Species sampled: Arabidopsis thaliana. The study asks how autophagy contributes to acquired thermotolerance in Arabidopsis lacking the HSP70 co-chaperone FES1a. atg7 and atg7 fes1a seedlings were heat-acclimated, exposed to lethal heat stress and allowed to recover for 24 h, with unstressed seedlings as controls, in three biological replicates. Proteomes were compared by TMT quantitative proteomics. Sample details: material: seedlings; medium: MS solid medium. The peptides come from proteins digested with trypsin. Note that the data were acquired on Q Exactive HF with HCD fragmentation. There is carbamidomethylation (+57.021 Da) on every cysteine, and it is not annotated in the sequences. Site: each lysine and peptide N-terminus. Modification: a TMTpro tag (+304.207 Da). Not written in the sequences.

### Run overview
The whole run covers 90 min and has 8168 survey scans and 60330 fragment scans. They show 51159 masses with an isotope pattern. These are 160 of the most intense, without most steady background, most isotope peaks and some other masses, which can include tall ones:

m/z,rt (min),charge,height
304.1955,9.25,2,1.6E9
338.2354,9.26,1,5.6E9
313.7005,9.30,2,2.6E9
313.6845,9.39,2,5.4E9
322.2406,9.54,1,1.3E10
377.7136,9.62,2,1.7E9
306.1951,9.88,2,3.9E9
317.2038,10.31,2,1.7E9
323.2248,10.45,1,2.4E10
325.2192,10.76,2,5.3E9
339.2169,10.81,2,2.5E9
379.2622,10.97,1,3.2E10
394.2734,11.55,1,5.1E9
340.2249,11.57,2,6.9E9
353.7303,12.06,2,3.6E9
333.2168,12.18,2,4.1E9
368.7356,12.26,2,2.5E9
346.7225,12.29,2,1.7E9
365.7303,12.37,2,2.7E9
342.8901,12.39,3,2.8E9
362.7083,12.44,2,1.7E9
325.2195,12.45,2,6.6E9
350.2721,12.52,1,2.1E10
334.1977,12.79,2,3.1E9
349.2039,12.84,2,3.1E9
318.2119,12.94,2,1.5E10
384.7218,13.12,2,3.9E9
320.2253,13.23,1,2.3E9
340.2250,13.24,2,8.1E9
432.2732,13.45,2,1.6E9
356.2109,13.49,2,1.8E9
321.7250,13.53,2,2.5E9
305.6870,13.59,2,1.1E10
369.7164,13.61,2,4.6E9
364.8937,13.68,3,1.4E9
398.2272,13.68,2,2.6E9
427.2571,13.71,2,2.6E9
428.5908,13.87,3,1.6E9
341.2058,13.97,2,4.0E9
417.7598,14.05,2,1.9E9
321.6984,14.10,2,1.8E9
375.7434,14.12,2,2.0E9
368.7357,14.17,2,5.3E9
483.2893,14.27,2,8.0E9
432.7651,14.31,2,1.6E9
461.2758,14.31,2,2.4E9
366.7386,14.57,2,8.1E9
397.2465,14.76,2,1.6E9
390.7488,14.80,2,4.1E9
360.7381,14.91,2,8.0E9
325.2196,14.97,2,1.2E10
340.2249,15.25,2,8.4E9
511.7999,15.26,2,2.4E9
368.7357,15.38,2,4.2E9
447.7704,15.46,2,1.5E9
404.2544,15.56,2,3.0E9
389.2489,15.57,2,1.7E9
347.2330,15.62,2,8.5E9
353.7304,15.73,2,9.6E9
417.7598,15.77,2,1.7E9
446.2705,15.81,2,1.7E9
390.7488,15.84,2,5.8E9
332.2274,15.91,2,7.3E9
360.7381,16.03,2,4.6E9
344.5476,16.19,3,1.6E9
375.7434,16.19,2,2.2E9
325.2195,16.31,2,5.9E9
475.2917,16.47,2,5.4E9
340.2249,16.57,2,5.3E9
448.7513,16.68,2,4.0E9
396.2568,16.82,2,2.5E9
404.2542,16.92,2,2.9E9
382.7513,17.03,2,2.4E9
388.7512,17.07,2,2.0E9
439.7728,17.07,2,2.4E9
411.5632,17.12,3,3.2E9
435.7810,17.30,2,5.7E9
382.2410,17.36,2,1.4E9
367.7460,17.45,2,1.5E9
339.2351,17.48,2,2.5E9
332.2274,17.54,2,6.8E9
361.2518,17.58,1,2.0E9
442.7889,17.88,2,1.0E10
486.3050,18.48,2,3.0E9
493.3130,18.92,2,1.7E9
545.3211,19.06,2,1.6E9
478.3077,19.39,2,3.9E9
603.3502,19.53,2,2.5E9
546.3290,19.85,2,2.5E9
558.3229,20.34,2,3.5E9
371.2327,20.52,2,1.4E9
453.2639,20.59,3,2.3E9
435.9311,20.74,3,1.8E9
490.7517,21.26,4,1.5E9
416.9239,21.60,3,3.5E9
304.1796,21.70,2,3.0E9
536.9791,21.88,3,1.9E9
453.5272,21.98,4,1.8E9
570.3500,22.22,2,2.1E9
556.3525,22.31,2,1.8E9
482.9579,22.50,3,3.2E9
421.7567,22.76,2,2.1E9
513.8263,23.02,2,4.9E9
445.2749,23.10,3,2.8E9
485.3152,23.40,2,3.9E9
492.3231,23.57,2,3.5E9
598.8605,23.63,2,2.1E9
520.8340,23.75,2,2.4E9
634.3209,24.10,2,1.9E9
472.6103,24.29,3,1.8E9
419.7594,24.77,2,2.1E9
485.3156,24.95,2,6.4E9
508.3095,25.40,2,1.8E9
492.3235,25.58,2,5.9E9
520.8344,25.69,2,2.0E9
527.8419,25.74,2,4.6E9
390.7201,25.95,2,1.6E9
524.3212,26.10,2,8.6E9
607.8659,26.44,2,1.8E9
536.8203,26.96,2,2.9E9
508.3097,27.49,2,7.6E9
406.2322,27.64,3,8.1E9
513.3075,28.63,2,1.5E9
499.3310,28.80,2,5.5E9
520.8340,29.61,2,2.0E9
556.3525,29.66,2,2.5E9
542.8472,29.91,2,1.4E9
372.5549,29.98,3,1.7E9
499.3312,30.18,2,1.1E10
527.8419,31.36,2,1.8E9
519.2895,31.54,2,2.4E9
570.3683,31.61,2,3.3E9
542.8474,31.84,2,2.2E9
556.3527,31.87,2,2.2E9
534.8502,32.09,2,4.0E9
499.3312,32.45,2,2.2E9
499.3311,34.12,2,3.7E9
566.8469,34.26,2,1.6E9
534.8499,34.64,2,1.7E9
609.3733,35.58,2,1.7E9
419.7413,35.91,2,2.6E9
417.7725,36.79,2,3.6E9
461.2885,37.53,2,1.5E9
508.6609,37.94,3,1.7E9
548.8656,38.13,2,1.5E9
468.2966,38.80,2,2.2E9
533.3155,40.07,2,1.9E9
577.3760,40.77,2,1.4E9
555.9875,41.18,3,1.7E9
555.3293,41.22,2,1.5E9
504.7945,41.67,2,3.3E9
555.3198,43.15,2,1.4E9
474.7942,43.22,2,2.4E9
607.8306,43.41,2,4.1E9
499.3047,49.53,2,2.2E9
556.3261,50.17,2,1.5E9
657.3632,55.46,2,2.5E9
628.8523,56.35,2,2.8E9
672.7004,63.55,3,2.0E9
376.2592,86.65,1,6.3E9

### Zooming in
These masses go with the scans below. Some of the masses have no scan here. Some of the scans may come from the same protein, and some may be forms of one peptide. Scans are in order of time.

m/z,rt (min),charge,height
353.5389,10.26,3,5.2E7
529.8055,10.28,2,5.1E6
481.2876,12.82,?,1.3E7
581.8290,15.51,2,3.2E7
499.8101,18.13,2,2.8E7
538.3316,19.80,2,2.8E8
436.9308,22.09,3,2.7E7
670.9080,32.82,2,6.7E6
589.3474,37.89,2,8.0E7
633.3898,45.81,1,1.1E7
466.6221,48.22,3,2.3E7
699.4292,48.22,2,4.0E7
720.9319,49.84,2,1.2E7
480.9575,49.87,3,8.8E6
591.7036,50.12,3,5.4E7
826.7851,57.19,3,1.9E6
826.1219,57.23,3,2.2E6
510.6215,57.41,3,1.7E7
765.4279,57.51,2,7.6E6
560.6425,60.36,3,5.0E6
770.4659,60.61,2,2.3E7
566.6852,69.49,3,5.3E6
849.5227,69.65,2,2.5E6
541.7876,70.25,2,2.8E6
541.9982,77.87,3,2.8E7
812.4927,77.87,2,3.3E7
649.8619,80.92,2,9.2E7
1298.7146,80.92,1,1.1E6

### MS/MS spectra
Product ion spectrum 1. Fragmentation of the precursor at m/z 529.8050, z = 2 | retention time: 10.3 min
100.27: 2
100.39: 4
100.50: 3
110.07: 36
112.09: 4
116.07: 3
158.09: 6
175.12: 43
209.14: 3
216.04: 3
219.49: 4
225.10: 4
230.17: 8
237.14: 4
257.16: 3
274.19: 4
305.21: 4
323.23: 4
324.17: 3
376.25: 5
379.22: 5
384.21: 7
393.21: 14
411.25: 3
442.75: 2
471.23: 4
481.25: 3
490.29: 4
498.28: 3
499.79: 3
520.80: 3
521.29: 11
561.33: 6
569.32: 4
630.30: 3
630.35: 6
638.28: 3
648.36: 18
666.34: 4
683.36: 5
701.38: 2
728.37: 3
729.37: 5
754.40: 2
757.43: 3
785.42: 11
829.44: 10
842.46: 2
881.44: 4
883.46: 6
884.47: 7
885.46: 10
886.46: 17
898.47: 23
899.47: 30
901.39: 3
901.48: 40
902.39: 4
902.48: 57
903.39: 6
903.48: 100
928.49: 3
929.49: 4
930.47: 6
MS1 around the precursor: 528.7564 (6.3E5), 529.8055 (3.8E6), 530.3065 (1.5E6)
Labelled peaks: 175.12 y1 | 274.19 y2 | 411.25 y3 | 498.28 y4 | 569.32 y5 | 683.36 y6 | 376.25 b1 | 490.29 b2 | 561.33 b3 | 648.36 b4 | 785.42 b5 | 393.21 b5²⁺ | 442.75 b6²⁺ | 158.09 y1-NH3 | 257.16 y2-NH3 | 481.25 y4-NH3 | 666.34 y6-NH3 | 630.35 b4-H2O | 384.21 b5-H2O²⁺ | 757.43 a5 | 520.80 precursor-H2O²⁺ | 521.29 precursor-NH3²⁺ | 324.17 internal SHV | 110.07 imm H | 112.09 imm R-NH3 | 305.21 whole tag
Proposed peptides:
1) ANASHVR, probability 0.99

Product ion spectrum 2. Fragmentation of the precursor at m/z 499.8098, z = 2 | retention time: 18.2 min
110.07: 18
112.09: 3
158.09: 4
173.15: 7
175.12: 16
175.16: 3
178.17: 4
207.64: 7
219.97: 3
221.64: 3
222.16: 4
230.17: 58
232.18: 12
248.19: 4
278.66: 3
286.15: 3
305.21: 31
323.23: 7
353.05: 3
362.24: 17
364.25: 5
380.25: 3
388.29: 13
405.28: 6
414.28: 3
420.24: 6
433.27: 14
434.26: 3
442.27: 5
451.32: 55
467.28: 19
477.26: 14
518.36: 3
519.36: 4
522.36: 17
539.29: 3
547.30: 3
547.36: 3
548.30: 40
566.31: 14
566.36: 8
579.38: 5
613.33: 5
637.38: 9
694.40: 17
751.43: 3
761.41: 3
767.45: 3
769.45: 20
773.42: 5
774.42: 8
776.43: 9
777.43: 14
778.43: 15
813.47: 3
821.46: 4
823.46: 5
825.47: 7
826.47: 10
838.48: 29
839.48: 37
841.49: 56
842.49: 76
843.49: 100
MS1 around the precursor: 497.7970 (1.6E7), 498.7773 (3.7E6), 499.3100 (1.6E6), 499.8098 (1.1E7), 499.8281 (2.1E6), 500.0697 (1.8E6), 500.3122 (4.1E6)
Labelled peaks: no assignments
Proposed peptides: no peptide assigned

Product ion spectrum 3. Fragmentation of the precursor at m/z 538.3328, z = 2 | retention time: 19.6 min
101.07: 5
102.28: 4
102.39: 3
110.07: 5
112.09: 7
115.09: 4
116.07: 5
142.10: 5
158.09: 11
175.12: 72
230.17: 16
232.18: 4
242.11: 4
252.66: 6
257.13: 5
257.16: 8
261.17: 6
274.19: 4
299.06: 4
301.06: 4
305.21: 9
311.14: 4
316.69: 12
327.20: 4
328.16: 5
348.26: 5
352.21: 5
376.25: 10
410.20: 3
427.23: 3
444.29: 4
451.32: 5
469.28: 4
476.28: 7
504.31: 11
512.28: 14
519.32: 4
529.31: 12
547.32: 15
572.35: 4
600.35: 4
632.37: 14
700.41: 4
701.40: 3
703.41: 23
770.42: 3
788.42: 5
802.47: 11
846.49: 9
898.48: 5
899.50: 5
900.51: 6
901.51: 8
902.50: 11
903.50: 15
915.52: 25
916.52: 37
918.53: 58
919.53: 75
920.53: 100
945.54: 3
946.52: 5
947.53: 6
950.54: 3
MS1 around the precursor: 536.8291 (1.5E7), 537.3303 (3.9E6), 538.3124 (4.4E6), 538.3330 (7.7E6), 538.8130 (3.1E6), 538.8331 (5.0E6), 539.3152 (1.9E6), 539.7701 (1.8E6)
Labelled peaks: 175.12 y1 | 274.19 y2 | 444.29 y4 | 572.35 y5 | 700.41 y6 | 376.25 b1 | 504.31 b2 | 632.37 b3 | 703.41 b4 | 802.47 b5 | 158.09 y1-NH3 | 257.16 y2-NH3 | 348.26 a1 | 328.16 internal QQA | 427.23 internal QQAV | 101.07 imm Q | 112.09 imm R-NH3 | 305.21 whole tag
Proposed peptides:
1) AQQAVVR, probability 0.99

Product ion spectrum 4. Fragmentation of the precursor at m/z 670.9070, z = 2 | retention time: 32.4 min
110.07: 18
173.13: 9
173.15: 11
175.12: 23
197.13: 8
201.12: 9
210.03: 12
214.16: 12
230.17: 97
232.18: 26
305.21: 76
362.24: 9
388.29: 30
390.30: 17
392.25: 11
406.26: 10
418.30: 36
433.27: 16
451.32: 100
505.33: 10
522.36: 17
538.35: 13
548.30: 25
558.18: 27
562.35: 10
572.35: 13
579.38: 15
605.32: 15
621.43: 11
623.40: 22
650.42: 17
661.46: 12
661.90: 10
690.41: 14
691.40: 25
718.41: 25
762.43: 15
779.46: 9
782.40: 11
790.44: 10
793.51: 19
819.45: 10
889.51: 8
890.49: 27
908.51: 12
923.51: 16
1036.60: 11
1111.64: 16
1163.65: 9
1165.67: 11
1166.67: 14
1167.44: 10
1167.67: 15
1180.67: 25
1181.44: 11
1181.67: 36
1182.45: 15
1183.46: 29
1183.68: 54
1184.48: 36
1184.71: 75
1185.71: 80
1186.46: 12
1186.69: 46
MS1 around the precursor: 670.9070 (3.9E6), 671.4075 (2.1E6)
Labelled peaks: 451.32 y1 | 579.38 y2 | 650.42 y3 | 779.46 y4 | 923.51 y6 | 418.30 b1 | 505.33 b2 | 562.35 b3 | 691.40 b4 | 762.43 b5 | 890.49 b6 | 819.45 y5-NH3 | 390.30 a1 | 661.90 precursor-H2O²⁺ | 305.21 whole tag
Proposed peptides:
1) LSGEAQK, probability 0.98

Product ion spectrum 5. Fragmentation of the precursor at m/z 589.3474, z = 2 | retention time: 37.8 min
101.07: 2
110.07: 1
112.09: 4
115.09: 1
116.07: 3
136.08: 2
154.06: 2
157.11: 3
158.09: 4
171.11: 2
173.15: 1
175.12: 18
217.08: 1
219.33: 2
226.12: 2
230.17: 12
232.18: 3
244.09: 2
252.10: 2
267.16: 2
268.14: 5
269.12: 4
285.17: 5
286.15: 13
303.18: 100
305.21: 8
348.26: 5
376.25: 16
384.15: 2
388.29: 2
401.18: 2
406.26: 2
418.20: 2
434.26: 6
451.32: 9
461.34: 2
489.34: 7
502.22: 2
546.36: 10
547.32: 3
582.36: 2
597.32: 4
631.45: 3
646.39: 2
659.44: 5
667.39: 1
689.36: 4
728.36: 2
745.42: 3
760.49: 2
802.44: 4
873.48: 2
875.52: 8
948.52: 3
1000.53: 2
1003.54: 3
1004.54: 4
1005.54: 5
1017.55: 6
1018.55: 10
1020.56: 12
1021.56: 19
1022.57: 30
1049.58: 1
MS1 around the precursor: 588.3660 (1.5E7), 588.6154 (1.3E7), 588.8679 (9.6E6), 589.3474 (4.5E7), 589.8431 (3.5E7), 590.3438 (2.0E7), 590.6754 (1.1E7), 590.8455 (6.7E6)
Labelled peaks: 175.12 y1 | 303.18 y2 | 418.20 y3 | 689.36 y6 | 802.44 y7 | 376.25 b1 | 489.34 b2 | 546.36 b3 | 659.44 b4 | 760.49 b5 | 875.52 b6 | 157.11 y1-H2O | 158.09 y1-NH3 | 285.17 y2-H2O | 286.15 y2-NH3 | 401.18 y3-NH3 | 502.22 y4-NH3 | 348.26 a1 | 461.34 a2 | 631.45 a4 | 171.11 internal IG | 217.08 internal TD | 244.09 internal DQ | 101.07 imm Q | 112.09 imm R-NH3 | 305.21 whole tag
Proposed peptides:
1) AIGLTDQR, probability 0.99

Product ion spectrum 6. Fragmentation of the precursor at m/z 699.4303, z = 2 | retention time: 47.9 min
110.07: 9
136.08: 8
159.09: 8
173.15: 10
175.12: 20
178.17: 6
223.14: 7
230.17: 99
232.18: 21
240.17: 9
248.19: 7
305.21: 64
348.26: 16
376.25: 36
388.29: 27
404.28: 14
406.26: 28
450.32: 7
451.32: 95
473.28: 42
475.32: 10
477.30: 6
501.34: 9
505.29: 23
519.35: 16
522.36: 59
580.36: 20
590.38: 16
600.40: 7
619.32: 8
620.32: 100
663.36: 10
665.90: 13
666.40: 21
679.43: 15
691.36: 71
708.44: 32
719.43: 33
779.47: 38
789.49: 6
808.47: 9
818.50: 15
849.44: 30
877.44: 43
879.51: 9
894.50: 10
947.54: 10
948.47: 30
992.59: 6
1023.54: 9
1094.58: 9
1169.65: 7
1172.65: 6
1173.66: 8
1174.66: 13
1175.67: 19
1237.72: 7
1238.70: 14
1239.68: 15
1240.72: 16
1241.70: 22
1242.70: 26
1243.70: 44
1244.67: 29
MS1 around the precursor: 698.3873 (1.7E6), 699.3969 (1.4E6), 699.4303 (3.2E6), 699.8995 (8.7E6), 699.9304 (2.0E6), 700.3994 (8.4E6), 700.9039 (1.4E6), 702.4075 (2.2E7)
Labelled peaks: 451.32 y1 | 580.36 y2 | 679.43 y3 | 808.47 y4 | 879.51 y5 | 992.59 y6 | 406.26 b1 | 519.35 b2 | 590.38 b3 | 719.43 b4 | 818.50 b5 | 947.54 b6 | 501.34 b2-H2O | 305.21 whole tag
Proposed peptides:
1) TLAEVEK, probability 0.99

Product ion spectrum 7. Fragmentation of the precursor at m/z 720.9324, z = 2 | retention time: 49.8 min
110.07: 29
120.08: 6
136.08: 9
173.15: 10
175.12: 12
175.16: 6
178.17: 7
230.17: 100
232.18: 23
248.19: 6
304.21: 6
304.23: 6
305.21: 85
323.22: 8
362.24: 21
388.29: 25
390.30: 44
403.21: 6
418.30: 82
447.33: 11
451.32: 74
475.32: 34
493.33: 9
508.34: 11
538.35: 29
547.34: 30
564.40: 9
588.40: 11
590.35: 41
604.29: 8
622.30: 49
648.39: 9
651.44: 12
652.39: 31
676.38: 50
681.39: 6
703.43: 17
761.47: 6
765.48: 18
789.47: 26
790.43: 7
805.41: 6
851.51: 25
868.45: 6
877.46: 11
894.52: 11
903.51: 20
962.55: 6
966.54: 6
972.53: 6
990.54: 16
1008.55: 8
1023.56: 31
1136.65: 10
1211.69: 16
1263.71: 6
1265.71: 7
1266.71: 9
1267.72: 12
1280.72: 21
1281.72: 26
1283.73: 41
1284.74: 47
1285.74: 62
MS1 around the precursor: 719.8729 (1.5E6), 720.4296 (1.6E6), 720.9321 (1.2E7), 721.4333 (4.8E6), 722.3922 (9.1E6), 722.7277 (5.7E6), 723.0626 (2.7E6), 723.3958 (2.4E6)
Labelled peaks: 451.32 y1 | 538.35 y2 | 652.39 y3 | 765.48 y4 | 894.52 y5 | 1023.56 y6 | 418.30 b1 | 547.34 b2 | 676.38 b3 | 789.47 b4 | 903.51 b5 | 990.54 b6 | 972.53 b6-H2O | 390.30 a1 | 648.39 a3 | 761.47 a4 | 962.55 a6 | 305.21 whole tag
Proposed peptides:
1) IEELNSK, probability 0.95

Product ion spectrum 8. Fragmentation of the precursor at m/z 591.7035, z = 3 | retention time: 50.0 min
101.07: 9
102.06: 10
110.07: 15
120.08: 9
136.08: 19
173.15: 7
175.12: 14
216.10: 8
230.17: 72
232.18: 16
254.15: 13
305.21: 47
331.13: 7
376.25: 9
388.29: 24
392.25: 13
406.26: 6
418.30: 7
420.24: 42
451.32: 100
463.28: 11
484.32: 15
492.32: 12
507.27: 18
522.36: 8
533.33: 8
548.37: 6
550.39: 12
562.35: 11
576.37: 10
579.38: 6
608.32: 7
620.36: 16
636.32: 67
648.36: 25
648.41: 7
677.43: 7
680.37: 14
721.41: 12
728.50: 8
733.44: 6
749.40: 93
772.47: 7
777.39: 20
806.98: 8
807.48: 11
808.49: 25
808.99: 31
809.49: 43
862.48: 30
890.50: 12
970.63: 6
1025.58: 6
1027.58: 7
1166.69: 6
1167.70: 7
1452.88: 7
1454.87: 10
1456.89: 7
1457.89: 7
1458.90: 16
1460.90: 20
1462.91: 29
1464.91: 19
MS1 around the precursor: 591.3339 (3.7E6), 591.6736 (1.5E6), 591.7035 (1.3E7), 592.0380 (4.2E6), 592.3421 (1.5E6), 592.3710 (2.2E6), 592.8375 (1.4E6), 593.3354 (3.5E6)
Labelled peaks: 451.32 y1 | 677.43 y6²⁺ | 420.24 b1 | 533.33 b2 | 648.36 b3 | 777.39 b4 | 392.25 a1 | 620.36 a3 | 749.40 a4 | 102.06 imm E | 305.21 whole tag
Proposed peptides:
1) DIDELKK, probability 0.85

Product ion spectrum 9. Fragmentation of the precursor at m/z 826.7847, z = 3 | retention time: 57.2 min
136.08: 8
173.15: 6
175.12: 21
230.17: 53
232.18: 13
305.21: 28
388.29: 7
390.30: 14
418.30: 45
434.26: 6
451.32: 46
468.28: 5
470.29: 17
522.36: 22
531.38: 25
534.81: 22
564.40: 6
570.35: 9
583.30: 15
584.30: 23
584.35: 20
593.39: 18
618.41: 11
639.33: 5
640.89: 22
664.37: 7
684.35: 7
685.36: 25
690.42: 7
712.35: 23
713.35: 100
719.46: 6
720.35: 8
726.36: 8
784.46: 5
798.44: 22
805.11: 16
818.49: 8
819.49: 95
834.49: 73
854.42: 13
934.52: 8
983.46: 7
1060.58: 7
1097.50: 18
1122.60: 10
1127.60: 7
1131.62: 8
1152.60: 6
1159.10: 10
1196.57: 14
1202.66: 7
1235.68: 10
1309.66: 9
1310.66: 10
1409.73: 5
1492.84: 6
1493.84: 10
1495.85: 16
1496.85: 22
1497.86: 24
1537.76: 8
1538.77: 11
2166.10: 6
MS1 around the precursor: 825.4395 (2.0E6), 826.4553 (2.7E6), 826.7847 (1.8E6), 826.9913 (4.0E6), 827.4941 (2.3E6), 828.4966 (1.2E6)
Labelled peaks: 175.12 y1 | 639.33 y5 | 726.36 y6 | 854.42 y7 | 983.46 y8 | 1097.50 y9 | 1196.57 y10 | 1309.66 y11 | 1537.76 y13 | 470.29 b3²⁺ | 534.81 b4²⁺ | 584.35 b5²⁺ | 640.89 b6²⁺ | 690.42 b7²⁺ | 136.08 imm Y | 305.21 whole tag | 1310.66 y11 M+1 | 1538.77 y13 M+1
Proposed peptides:
1) SKDEVIVNEQSGYLMR as its M+2 isotope, probability 0.99

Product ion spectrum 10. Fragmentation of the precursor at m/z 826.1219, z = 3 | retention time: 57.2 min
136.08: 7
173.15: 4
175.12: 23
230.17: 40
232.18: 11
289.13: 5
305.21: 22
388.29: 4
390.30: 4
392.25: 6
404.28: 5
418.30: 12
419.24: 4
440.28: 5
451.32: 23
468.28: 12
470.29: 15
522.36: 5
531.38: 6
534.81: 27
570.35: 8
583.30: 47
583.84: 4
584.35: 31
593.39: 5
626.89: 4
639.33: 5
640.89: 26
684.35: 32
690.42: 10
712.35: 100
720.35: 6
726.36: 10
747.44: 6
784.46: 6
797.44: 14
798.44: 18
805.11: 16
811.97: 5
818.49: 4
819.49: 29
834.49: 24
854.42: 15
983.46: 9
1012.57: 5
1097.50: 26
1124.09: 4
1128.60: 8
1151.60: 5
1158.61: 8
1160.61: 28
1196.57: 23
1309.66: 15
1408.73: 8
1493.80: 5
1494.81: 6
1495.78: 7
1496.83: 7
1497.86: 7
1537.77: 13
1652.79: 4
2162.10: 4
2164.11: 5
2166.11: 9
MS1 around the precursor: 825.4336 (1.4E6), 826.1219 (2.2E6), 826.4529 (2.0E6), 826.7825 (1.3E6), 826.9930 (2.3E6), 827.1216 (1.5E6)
Labelled peaks: 175.12 y1 | 419.24 y3 | 639.33 y5 | 726.36 y6 | 854.42 y7 | 983.46 y8 | 1097.50 y9 | 1196.57 y10 | 1309.66 y11 | 1408.73 y12 | 1537.77 y13 | 1652.79 y14 | 392.25 b1 | 470.29 b3²⁺ | 534.81 b4²⁺ | 584.35 b5²⁺ | 640.89 b6²⁺ | 690.42 b7²⁺ | 747.44 b8²⁺ | 811.97 b9²⁺ | 289.13 y2-NH3 | 136.08 imm Y | 305.21 whole tag
Proposed peptides:
1) SKDEVIVNEQSGYLMR, probability 0.90

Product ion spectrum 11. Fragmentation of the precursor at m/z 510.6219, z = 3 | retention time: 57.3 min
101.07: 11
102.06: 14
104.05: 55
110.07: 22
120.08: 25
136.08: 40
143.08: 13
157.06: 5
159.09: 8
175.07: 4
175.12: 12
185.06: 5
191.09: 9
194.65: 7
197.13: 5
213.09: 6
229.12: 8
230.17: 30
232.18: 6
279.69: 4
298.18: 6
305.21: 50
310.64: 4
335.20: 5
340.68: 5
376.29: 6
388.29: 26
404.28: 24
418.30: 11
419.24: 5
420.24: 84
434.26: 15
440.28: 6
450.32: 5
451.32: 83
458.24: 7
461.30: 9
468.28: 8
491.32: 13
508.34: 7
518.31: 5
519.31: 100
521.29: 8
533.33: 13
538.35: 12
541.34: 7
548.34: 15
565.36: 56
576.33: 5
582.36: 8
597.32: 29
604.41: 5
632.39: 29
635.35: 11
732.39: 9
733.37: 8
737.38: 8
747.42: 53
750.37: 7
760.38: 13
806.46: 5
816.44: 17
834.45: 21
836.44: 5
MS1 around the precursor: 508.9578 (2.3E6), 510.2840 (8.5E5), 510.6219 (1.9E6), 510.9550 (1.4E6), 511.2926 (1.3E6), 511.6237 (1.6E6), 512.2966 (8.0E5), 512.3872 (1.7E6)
Labelled peaks: 451.32 y1 | 565.36 y2 | 420.24 b1 | 519.31 b2 | 632.39 b3 | 747.42 b4 | 834.45 b5 | 548.34 y2-NH3 | 816.44 b5-H2O | 491.32 a2 | 604.41 a3 | 806.46 a5 | 229.12 internal LD | 104.05 imm M | 305.21 whole tag
Proposed peptides:
1) DVLDSMNK, probability 0.99

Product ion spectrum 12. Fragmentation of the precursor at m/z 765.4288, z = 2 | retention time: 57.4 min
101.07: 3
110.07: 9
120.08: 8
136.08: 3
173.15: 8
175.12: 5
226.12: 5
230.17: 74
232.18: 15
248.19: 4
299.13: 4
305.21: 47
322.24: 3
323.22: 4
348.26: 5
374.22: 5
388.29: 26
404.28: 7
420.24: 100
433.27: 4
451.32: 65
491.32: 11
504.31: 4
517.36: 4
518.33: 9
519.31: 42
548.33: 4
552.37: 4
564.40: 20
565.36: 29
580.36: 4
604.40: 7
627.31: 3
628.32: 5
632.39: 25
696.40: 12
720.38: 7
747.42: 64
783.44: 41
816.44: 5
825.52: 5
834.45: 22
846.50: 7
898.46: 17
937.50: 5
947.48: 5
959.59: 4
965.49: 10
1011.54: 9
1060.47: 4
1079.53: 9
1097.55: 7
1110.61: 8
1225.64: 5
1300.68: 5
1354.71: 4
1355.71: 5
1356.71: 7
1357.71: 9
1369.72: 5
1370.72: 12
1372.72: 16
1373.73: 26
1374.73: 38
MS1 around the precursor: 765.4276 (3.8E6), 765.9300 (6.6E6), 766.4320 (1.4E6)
Same neutral mass as scan 11, at another charge and at about the same time. The peaks in common include scan 11's b1, b2, b3, b4, b5, y1 and y2.
Labelled peaks: 451.32 y1 | 565.36 y2 | 696.40 y3 | 783.44 y4 | 898.46 y5 | 1011.54 y6 | 1110.61 y7 | 420.24 b1 | 519.31 b2 | 632.39 b3 | 747.42 b4 | 834.45 b5 | 965.49 b6 | 1079.53 b7 | 548.33 y2-NH3 | 816.44 b5-H2O | 947.48 b6-H2O | 491.32 a2 | 604.40 a3 | 937.50 a6 | 305.21 whole tag
Proposed peptides:
1) DVLDSMNK, probability 0.99

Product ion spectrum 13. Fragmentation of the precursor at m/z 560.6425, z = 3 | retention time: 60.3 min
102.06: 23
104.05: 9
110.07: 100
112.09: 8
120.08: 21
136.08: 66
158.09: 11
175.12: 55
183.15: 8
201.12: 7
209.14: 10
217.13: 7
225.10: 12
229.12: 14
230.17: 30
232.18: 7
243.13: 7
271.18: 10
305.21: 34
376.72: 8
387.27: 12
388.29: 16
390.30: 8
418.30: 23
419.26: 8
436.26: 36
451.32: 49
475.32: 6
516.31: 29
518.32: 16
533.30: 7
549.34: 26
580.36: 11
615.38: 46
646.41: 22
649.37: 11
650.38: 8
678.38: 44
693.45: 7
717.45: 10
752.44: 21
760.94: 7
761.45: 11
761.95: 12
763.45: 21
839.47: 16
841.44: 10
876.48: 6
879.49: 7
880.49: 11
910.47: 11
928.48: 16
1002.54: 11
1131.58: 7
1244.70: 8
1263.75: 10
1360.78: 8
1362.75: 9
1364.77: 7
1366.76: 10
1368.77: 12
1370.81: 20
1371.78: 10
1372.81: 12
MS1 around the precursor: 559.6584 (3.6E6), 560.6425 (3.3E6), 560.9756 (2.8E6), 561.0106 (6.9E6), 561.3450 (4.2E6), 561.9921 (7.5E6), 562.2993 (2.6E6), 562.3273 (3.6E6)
Labelled peaks: 175.12 y1 | 387.27 y3 | 516.31 y4 | 615.38 y5 | 752.44 y6 | 376.72 y6²⁺ | 839.47 y7 | 1002.54 y8 | 1131.58 y9 | 436.26 b1 | 549.34 b2 | 678.38 b3 | 841.44 b4 | 928.48 b5 | 158.09 y1-NH3 | 271.18 y2-NH3 | 910.47 b5-H2O | 650.38 a3 | 201.12 internal VE-CO | 225.10 internal SH | 229.12 internal VE | 243.13 internal LE | 102.06 imm E | 104.05 imm M | 110.07 imm H | 112.09 imm R-NH3 | 136.08 imm Y | 305.21 whole tag
Proposed peptides:
1) MLEYSHVEVLR, probability 0.99

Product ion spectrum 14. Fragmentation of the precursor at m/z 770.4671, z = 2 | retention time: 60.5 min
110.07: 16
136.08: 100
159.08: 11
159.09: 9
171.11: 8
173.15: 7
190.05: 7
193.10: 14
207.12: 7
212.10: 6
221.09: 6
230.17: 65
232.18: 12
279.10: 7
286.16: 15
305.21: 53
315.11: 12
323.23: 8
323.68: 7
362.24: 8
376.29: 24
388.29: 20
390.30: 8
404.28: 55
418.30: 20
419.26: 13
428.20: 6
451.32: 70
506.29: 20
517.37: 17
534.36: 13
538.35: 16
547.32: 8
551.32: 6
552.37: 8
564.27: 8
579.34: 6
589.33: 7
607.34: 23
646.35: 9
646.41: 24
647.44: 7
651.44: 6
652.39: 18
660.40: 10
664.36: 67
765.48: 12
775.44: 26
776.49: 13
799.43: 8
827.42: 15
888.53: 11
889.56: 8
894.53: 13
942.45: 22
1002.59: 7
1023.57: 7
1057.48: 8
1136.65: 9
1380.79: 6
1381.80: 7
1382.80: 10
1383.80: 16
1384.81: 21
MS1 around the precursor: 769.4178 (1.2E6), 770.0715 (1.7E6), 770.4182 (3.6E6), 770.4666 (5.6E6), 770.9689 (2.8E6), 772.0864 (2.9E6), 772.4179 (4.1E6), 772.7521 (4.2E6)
Relative to scan 7, the neutral mass is about 99.07 Da heavier. Recurring here: that scan's y1, y2, y3, y4, y5 and y6. Shifted by that mass: scan 7's b1 to 517.37 (b2 here), b2 to 646.41 (b3 here), b3 to 775.44 (b4 here), b4 to 888.53 (b5 here).
Labelled peaks: 451.32 y1 | 538.35 y2 | 652.39 y3 | 765.48 y4 | 894.53 y5 | 1023.57 y6 | 1136.65 y7 | 404.28 b1 | 517.37 b2 | 646.41 b3 | 775.44 b4 | 888.53 b5 | 376.29 a1 | 305.21 whole tag
Proposed peptides:
1) VIEELNSK, probability 0.99

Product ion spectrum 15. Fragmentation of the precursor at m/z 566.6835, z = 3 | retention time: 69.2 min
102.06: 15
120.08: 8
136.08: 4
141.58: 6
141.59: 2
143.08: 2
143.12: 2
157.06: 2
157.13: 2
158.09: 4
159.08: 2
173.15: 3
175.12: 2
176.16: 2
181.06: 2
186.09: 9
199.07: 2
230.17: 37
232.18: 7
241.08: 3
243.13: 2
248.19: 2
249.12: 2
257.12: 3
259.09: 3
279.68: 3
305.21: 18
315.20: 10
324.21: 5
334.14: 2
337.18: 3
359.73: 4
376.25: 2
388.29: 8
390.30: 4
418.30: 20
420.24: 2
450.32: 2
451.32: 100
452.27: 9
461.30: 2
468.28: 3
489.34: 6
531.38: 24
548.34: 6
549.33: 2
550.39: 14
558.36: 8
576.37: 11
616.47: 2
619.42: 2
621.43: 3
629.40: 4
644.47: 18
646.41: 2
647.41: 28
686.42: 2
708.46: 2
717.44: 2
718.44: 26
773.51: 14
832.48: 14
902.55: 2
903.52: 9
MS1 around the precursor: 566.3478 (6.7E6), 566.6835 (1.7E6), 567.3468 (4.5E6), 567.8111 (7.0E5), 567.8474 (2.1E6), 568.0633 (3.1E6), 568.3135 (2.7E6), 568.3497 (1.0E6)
Labelled peaks: 451.32 y1 | 550.39 y2 | 621.43 y3 | 708.46 y4 | 418.30 b1 | 531.38 b2 | 644.47 b3 | 773.51 b4 | 902.55 b5 | 390.30 a1 | 616.47 a3 | 102.06 imm E | 305.21 whole tag
Proposed peptides:
1) LLIEESSAVK as its M+1 isotope, probability 0.99

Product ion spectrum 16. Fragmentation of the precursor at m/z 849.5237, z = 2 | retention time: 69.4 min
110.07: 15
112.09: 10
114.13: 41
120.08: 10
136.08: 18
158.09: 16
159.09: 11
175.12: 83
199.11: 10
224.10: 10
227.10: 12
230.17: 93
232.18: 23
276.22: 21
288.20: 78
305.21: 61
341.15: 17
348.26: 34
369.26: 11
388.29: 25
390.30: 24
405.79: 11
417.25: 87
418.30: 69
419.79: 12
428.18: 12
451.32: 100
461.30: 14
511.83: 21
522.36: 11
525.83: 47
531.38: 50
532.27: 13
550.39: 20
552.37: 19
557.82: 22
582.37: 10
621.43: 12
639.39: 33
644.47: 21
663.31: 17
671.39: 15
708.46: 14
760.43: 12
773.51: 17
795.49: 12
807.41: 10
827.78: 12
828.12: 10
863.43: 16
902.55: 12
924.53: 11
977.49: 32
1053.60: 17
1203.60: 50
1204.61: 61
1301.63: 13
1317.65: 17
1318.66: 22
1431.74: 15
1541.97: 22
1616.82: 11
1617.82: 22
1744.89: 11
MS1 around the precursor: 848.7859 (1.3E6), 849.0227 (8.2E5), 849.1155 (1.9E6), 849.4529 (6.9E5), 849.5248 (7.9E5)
Labelled peaks: 451.32 y1 | 550.39 y2 | 621.43 y3 | 708.46 y4 | 795.49 y5 | 924.53 y6 | 418.30 b1 | 531.38 b2 | 644.47 b3 | 773.51 b4 | 902.55 b5 | 390.30 a1 | 305.21 whole tag
Proposed peptides:
1) LLIEESSAVK as its M+1 isotope, probability 0.99

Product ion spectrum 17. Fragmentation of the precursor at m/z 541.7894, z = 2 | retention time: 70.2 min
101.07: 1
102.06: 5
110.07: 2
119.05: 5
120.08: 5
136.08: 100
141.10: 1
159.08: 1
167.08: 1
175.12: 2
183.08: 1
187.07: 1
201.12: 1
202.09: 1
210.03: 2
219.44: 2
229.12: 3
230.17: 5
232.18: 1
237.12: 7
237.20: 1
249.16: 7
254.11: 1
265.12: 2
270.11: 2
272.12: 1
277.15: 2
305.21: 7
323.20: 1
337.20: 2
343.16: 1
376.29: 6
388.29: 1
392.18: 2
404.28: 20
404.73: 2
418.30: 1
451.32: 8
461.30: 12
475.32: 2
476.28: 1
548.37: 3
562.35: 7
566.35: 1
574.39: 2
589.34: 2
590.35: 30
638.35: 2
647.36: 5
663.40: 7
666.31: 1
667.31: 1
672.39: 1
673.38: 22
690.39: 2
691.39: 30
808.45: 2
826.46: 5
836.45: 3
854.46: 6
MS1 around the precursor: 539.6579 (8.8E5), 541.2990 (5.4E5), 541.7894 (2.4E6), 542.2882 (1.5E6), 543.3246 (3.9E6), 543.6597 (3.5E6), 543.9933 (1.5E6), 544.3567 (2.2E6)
Labelled peaks: no assignments
Proposed peptides: unassigned

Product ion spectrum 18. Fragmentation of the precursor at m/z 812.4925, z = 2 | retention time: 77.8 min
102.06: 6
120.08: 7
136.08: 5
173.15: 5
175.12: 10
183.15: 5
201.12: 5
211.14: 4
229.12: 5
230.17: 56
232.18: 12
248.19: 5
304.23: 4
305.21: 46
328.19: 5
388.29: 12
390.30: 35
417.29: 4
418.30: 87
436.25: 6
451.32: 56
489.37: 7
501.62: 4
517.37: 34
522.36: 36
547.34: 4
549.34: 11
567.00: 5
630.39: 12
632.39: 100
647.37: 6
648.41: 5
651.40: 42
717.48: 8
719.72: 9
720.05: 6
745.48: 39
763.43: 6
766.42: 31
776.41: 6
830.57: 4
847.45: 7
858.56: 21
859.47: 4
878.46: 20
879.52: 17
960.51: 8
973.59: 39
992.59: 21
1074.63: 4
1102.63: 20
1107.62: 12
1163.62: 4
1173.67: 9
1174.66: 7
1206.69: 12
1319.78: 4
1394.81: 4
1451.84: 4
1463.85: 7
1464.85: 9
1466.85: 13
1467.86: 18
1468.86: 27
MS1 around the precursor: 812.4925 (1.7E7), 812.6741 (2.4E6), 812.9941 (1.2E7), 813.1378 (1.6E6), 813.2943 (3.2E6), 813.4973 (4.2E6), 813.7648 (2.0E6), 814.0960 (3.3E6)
Labelled peaks: 451.32 y1 | 522.36 y2 | 651.40 y3 | 766.42 y4 | 879.52 y5 | 992.59 y6 | 1107.62 y7 | 1206.69 y8 | 418.30 b1 | 517.37 b2 | 632.39 b3 | 745.48 b4 | 858.56 b5 | 973.59 b6 | 1102.63 b7 | 1173.67 b8 | 390.30 a1 | 489.37 a2 | 717.48 a4 | 830.57 a5 | 1074.63 a7 | 201.12 internal DL-CO | 229.12 internal DL | 328.19 internal VDL | 102.06 imm E | 305.21 whole tag
Proposed peptides:
1) LVDLLDEAK, probability 0.99

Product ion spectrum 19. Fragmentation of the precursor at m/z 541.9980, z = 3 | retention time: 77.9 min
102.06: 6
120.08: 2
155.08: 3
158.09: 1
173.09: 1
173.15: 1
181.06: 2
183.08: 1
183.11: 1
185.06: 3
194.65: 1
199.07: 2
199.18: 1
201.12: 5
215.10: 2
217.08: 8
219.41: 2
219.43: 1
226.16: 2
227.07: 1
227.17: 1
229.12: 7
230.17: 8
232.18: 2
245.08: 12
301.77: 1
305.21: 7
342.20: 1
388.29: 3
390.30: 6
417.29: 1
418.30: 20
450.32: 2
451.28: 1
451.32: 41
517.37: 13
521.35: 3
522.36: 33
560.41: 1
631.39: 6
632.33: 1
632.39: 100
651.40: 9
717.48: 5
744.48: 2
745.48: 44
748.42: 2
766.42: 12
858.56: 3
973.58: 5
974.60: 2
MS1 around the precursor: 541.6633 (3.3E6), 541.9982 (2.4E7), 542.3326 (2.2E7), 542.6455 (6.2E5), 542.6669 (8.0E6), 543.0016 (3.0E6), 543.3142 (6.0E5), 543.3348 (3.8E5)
Same neutral mass as scan 18, in a different charge state and at about the same time. Recurring here: that scan's b3, b4, b5, b6, y1, y2, y3 and y4.
Labelled peaks: 451.32 y1 | 226.16 y1²⁺ | 522.36 y2 | 651.40 y3 | 766.42 y4 | 418.30 b1 | 517.37 b2 | 632.39 b3 | 745.48 b4 | 858.56 b5 | 973.58 b6 | 748.42 y4-H2O | 390.30 a1 | 717.48 a4 | 199.18 internal LL-CO | 201.12 internal DL-CO | 215.10 internal VD | 217.08 internal DE-CO | 227.07 internal DE-H2O | 227.17 internal LL | 229.12 internal DL | 245.08 internal DE | 342.20 internal DLL | 102.06 imm E | 305.21 whole tag
Proposed peptides:
1) LVDLLDEAK, probability 0.99

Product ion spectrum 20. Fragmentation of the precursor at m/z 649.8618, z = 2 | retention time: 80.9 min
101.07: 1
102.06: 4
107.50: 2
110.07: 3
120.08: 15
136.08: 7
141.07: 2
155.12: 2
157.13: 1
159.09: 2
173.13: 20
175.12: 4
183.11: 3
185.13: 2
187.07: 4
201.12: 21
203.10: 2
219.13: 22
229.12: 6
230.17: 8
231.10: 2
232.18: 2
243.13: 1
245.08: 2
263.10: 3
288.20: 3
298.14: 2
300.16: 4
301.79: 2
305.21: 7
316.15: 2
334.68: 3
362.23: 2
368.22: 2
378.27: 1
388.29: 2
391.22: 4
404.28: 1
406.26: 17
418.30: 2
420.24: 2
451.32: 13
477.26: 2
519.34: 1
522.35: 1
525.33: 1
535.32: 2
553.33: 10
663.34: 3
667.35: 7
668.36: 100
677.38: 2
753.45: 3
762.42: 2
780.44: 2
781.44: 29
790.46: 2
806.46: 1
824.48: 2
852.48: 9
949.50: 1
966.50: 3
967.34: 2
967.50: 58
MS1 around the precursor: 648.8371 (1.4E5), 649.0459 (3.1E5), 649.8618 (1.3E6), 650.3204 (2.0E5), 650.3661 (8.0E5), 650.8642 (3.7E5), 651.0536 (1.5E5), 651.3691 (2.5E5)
Labelled peaks: 219.13 y2 | 406.26 b1 | 553.33 b2 | 668.36 b3 | 781.44 b4 | 852.48 b5 | 967.50 b6 | 201.12 y2-H2O | 535.32 b2-H2O | 378.27 a1 | 525.33 a2 | 753.45 a4 | 824.48 a5 | 157.13 internal LA-CO | 185.13 internal LA | 187.07 internal AD | 229.12 internal DL | 263.10 internal FD | 298.14 internal DLS-H2O | 300.16 internal DLA | 316.15 internal DLS | 120.08 imm F | 305.21 whole tag
Proposed peptides:
1) TFDLADLSI, probability 0.99

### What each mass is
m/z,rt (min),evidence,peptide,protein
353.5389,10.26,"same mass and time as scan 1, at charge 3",ANASHVR,GNL1
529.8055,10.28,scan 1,ANASHVR,GNL1
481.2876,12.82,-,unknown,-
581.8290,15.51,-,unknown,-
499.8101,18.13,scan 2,unknown,-
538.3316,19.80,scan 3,AQQAVVR,EMB1027 (or a close relative)
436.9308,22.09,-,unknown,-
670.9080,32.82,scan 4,LSGEAQK,GNL1
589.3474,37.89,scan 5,AIGLTDQR,GLPK
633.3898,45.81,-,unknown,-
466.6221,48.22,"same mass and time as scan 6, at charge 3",TLAEVEK,GSH2
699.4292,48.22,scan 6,TLAEVEK,GSH2
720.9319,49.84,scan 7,IEELNSK,EMB1027 (or a close relative)
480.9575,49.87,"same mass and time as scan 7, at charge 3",IEELNSK,EMB1027 (or a close relative)
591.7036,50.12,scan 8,DIDELKK,EMB1027 (or a close relative)
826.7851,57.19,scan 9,SKDEVIVNEQSGYLMR as its M+2 isotope,GSH2
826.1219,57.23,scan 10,SKDEVIVNEQSGYLMR,GSH2
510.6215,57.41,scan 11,DVLDSMNK,GLPK
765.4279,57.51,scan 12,DVLDSMNK,GLPK
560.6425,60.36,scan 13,MLEYSHVEVLR,EMB1027
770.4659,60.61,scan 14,VIEELNSK,EMB1027
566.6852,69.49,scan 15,LLIEESSAVK as its M+1 isotope,GSH2
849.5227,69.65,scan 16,LLIEESSAVK as its M+1 isotope,GSH2
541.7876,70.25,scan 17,unknown,-
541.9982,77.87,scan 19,LVDLLDEAK,EMB1027
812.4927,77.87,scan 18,LVDLLDEAK,EMB1027
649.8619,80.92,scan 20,TFDLADLSI,GLPK
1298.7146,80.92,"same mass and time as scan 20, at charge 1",TFDLADLSI,GLPK

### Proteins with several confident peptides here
- Scans 1 and 4: 2 peptides of ARF guanine-nucleotide exchange factor GNL1 (GNL1, Q9FLY5). These scans cover residues 655-661 and 1124-1130 of its 1443 residues.
- Scans 3, 7, 8, 13, 14, 18 and 19: 6 peptides of Arginine--tRNA ligase, chloroplastic/mitochondrial (EMB1027, O23247). These scans cover residues 213-223, 280-286, 335-342, 455-463 and 544-550 of its 642 residues. 3 of the peptides could also come from a close relative.
- Scans 5, 11, 12 and 20: 3 peptides of Glycerol kinase (GLPK, Q9M8L4). These scans cover residues 82-89, 401-408 and 514-522 of its 522 residues.
- Scans 6, 9, 10, 15 and 16: 3 peptides of Glutathione synthetase, chloroplastic (GSH2, P46416). These scans cover residues 306-312, 353-362 and 500-515 of its 539 residues.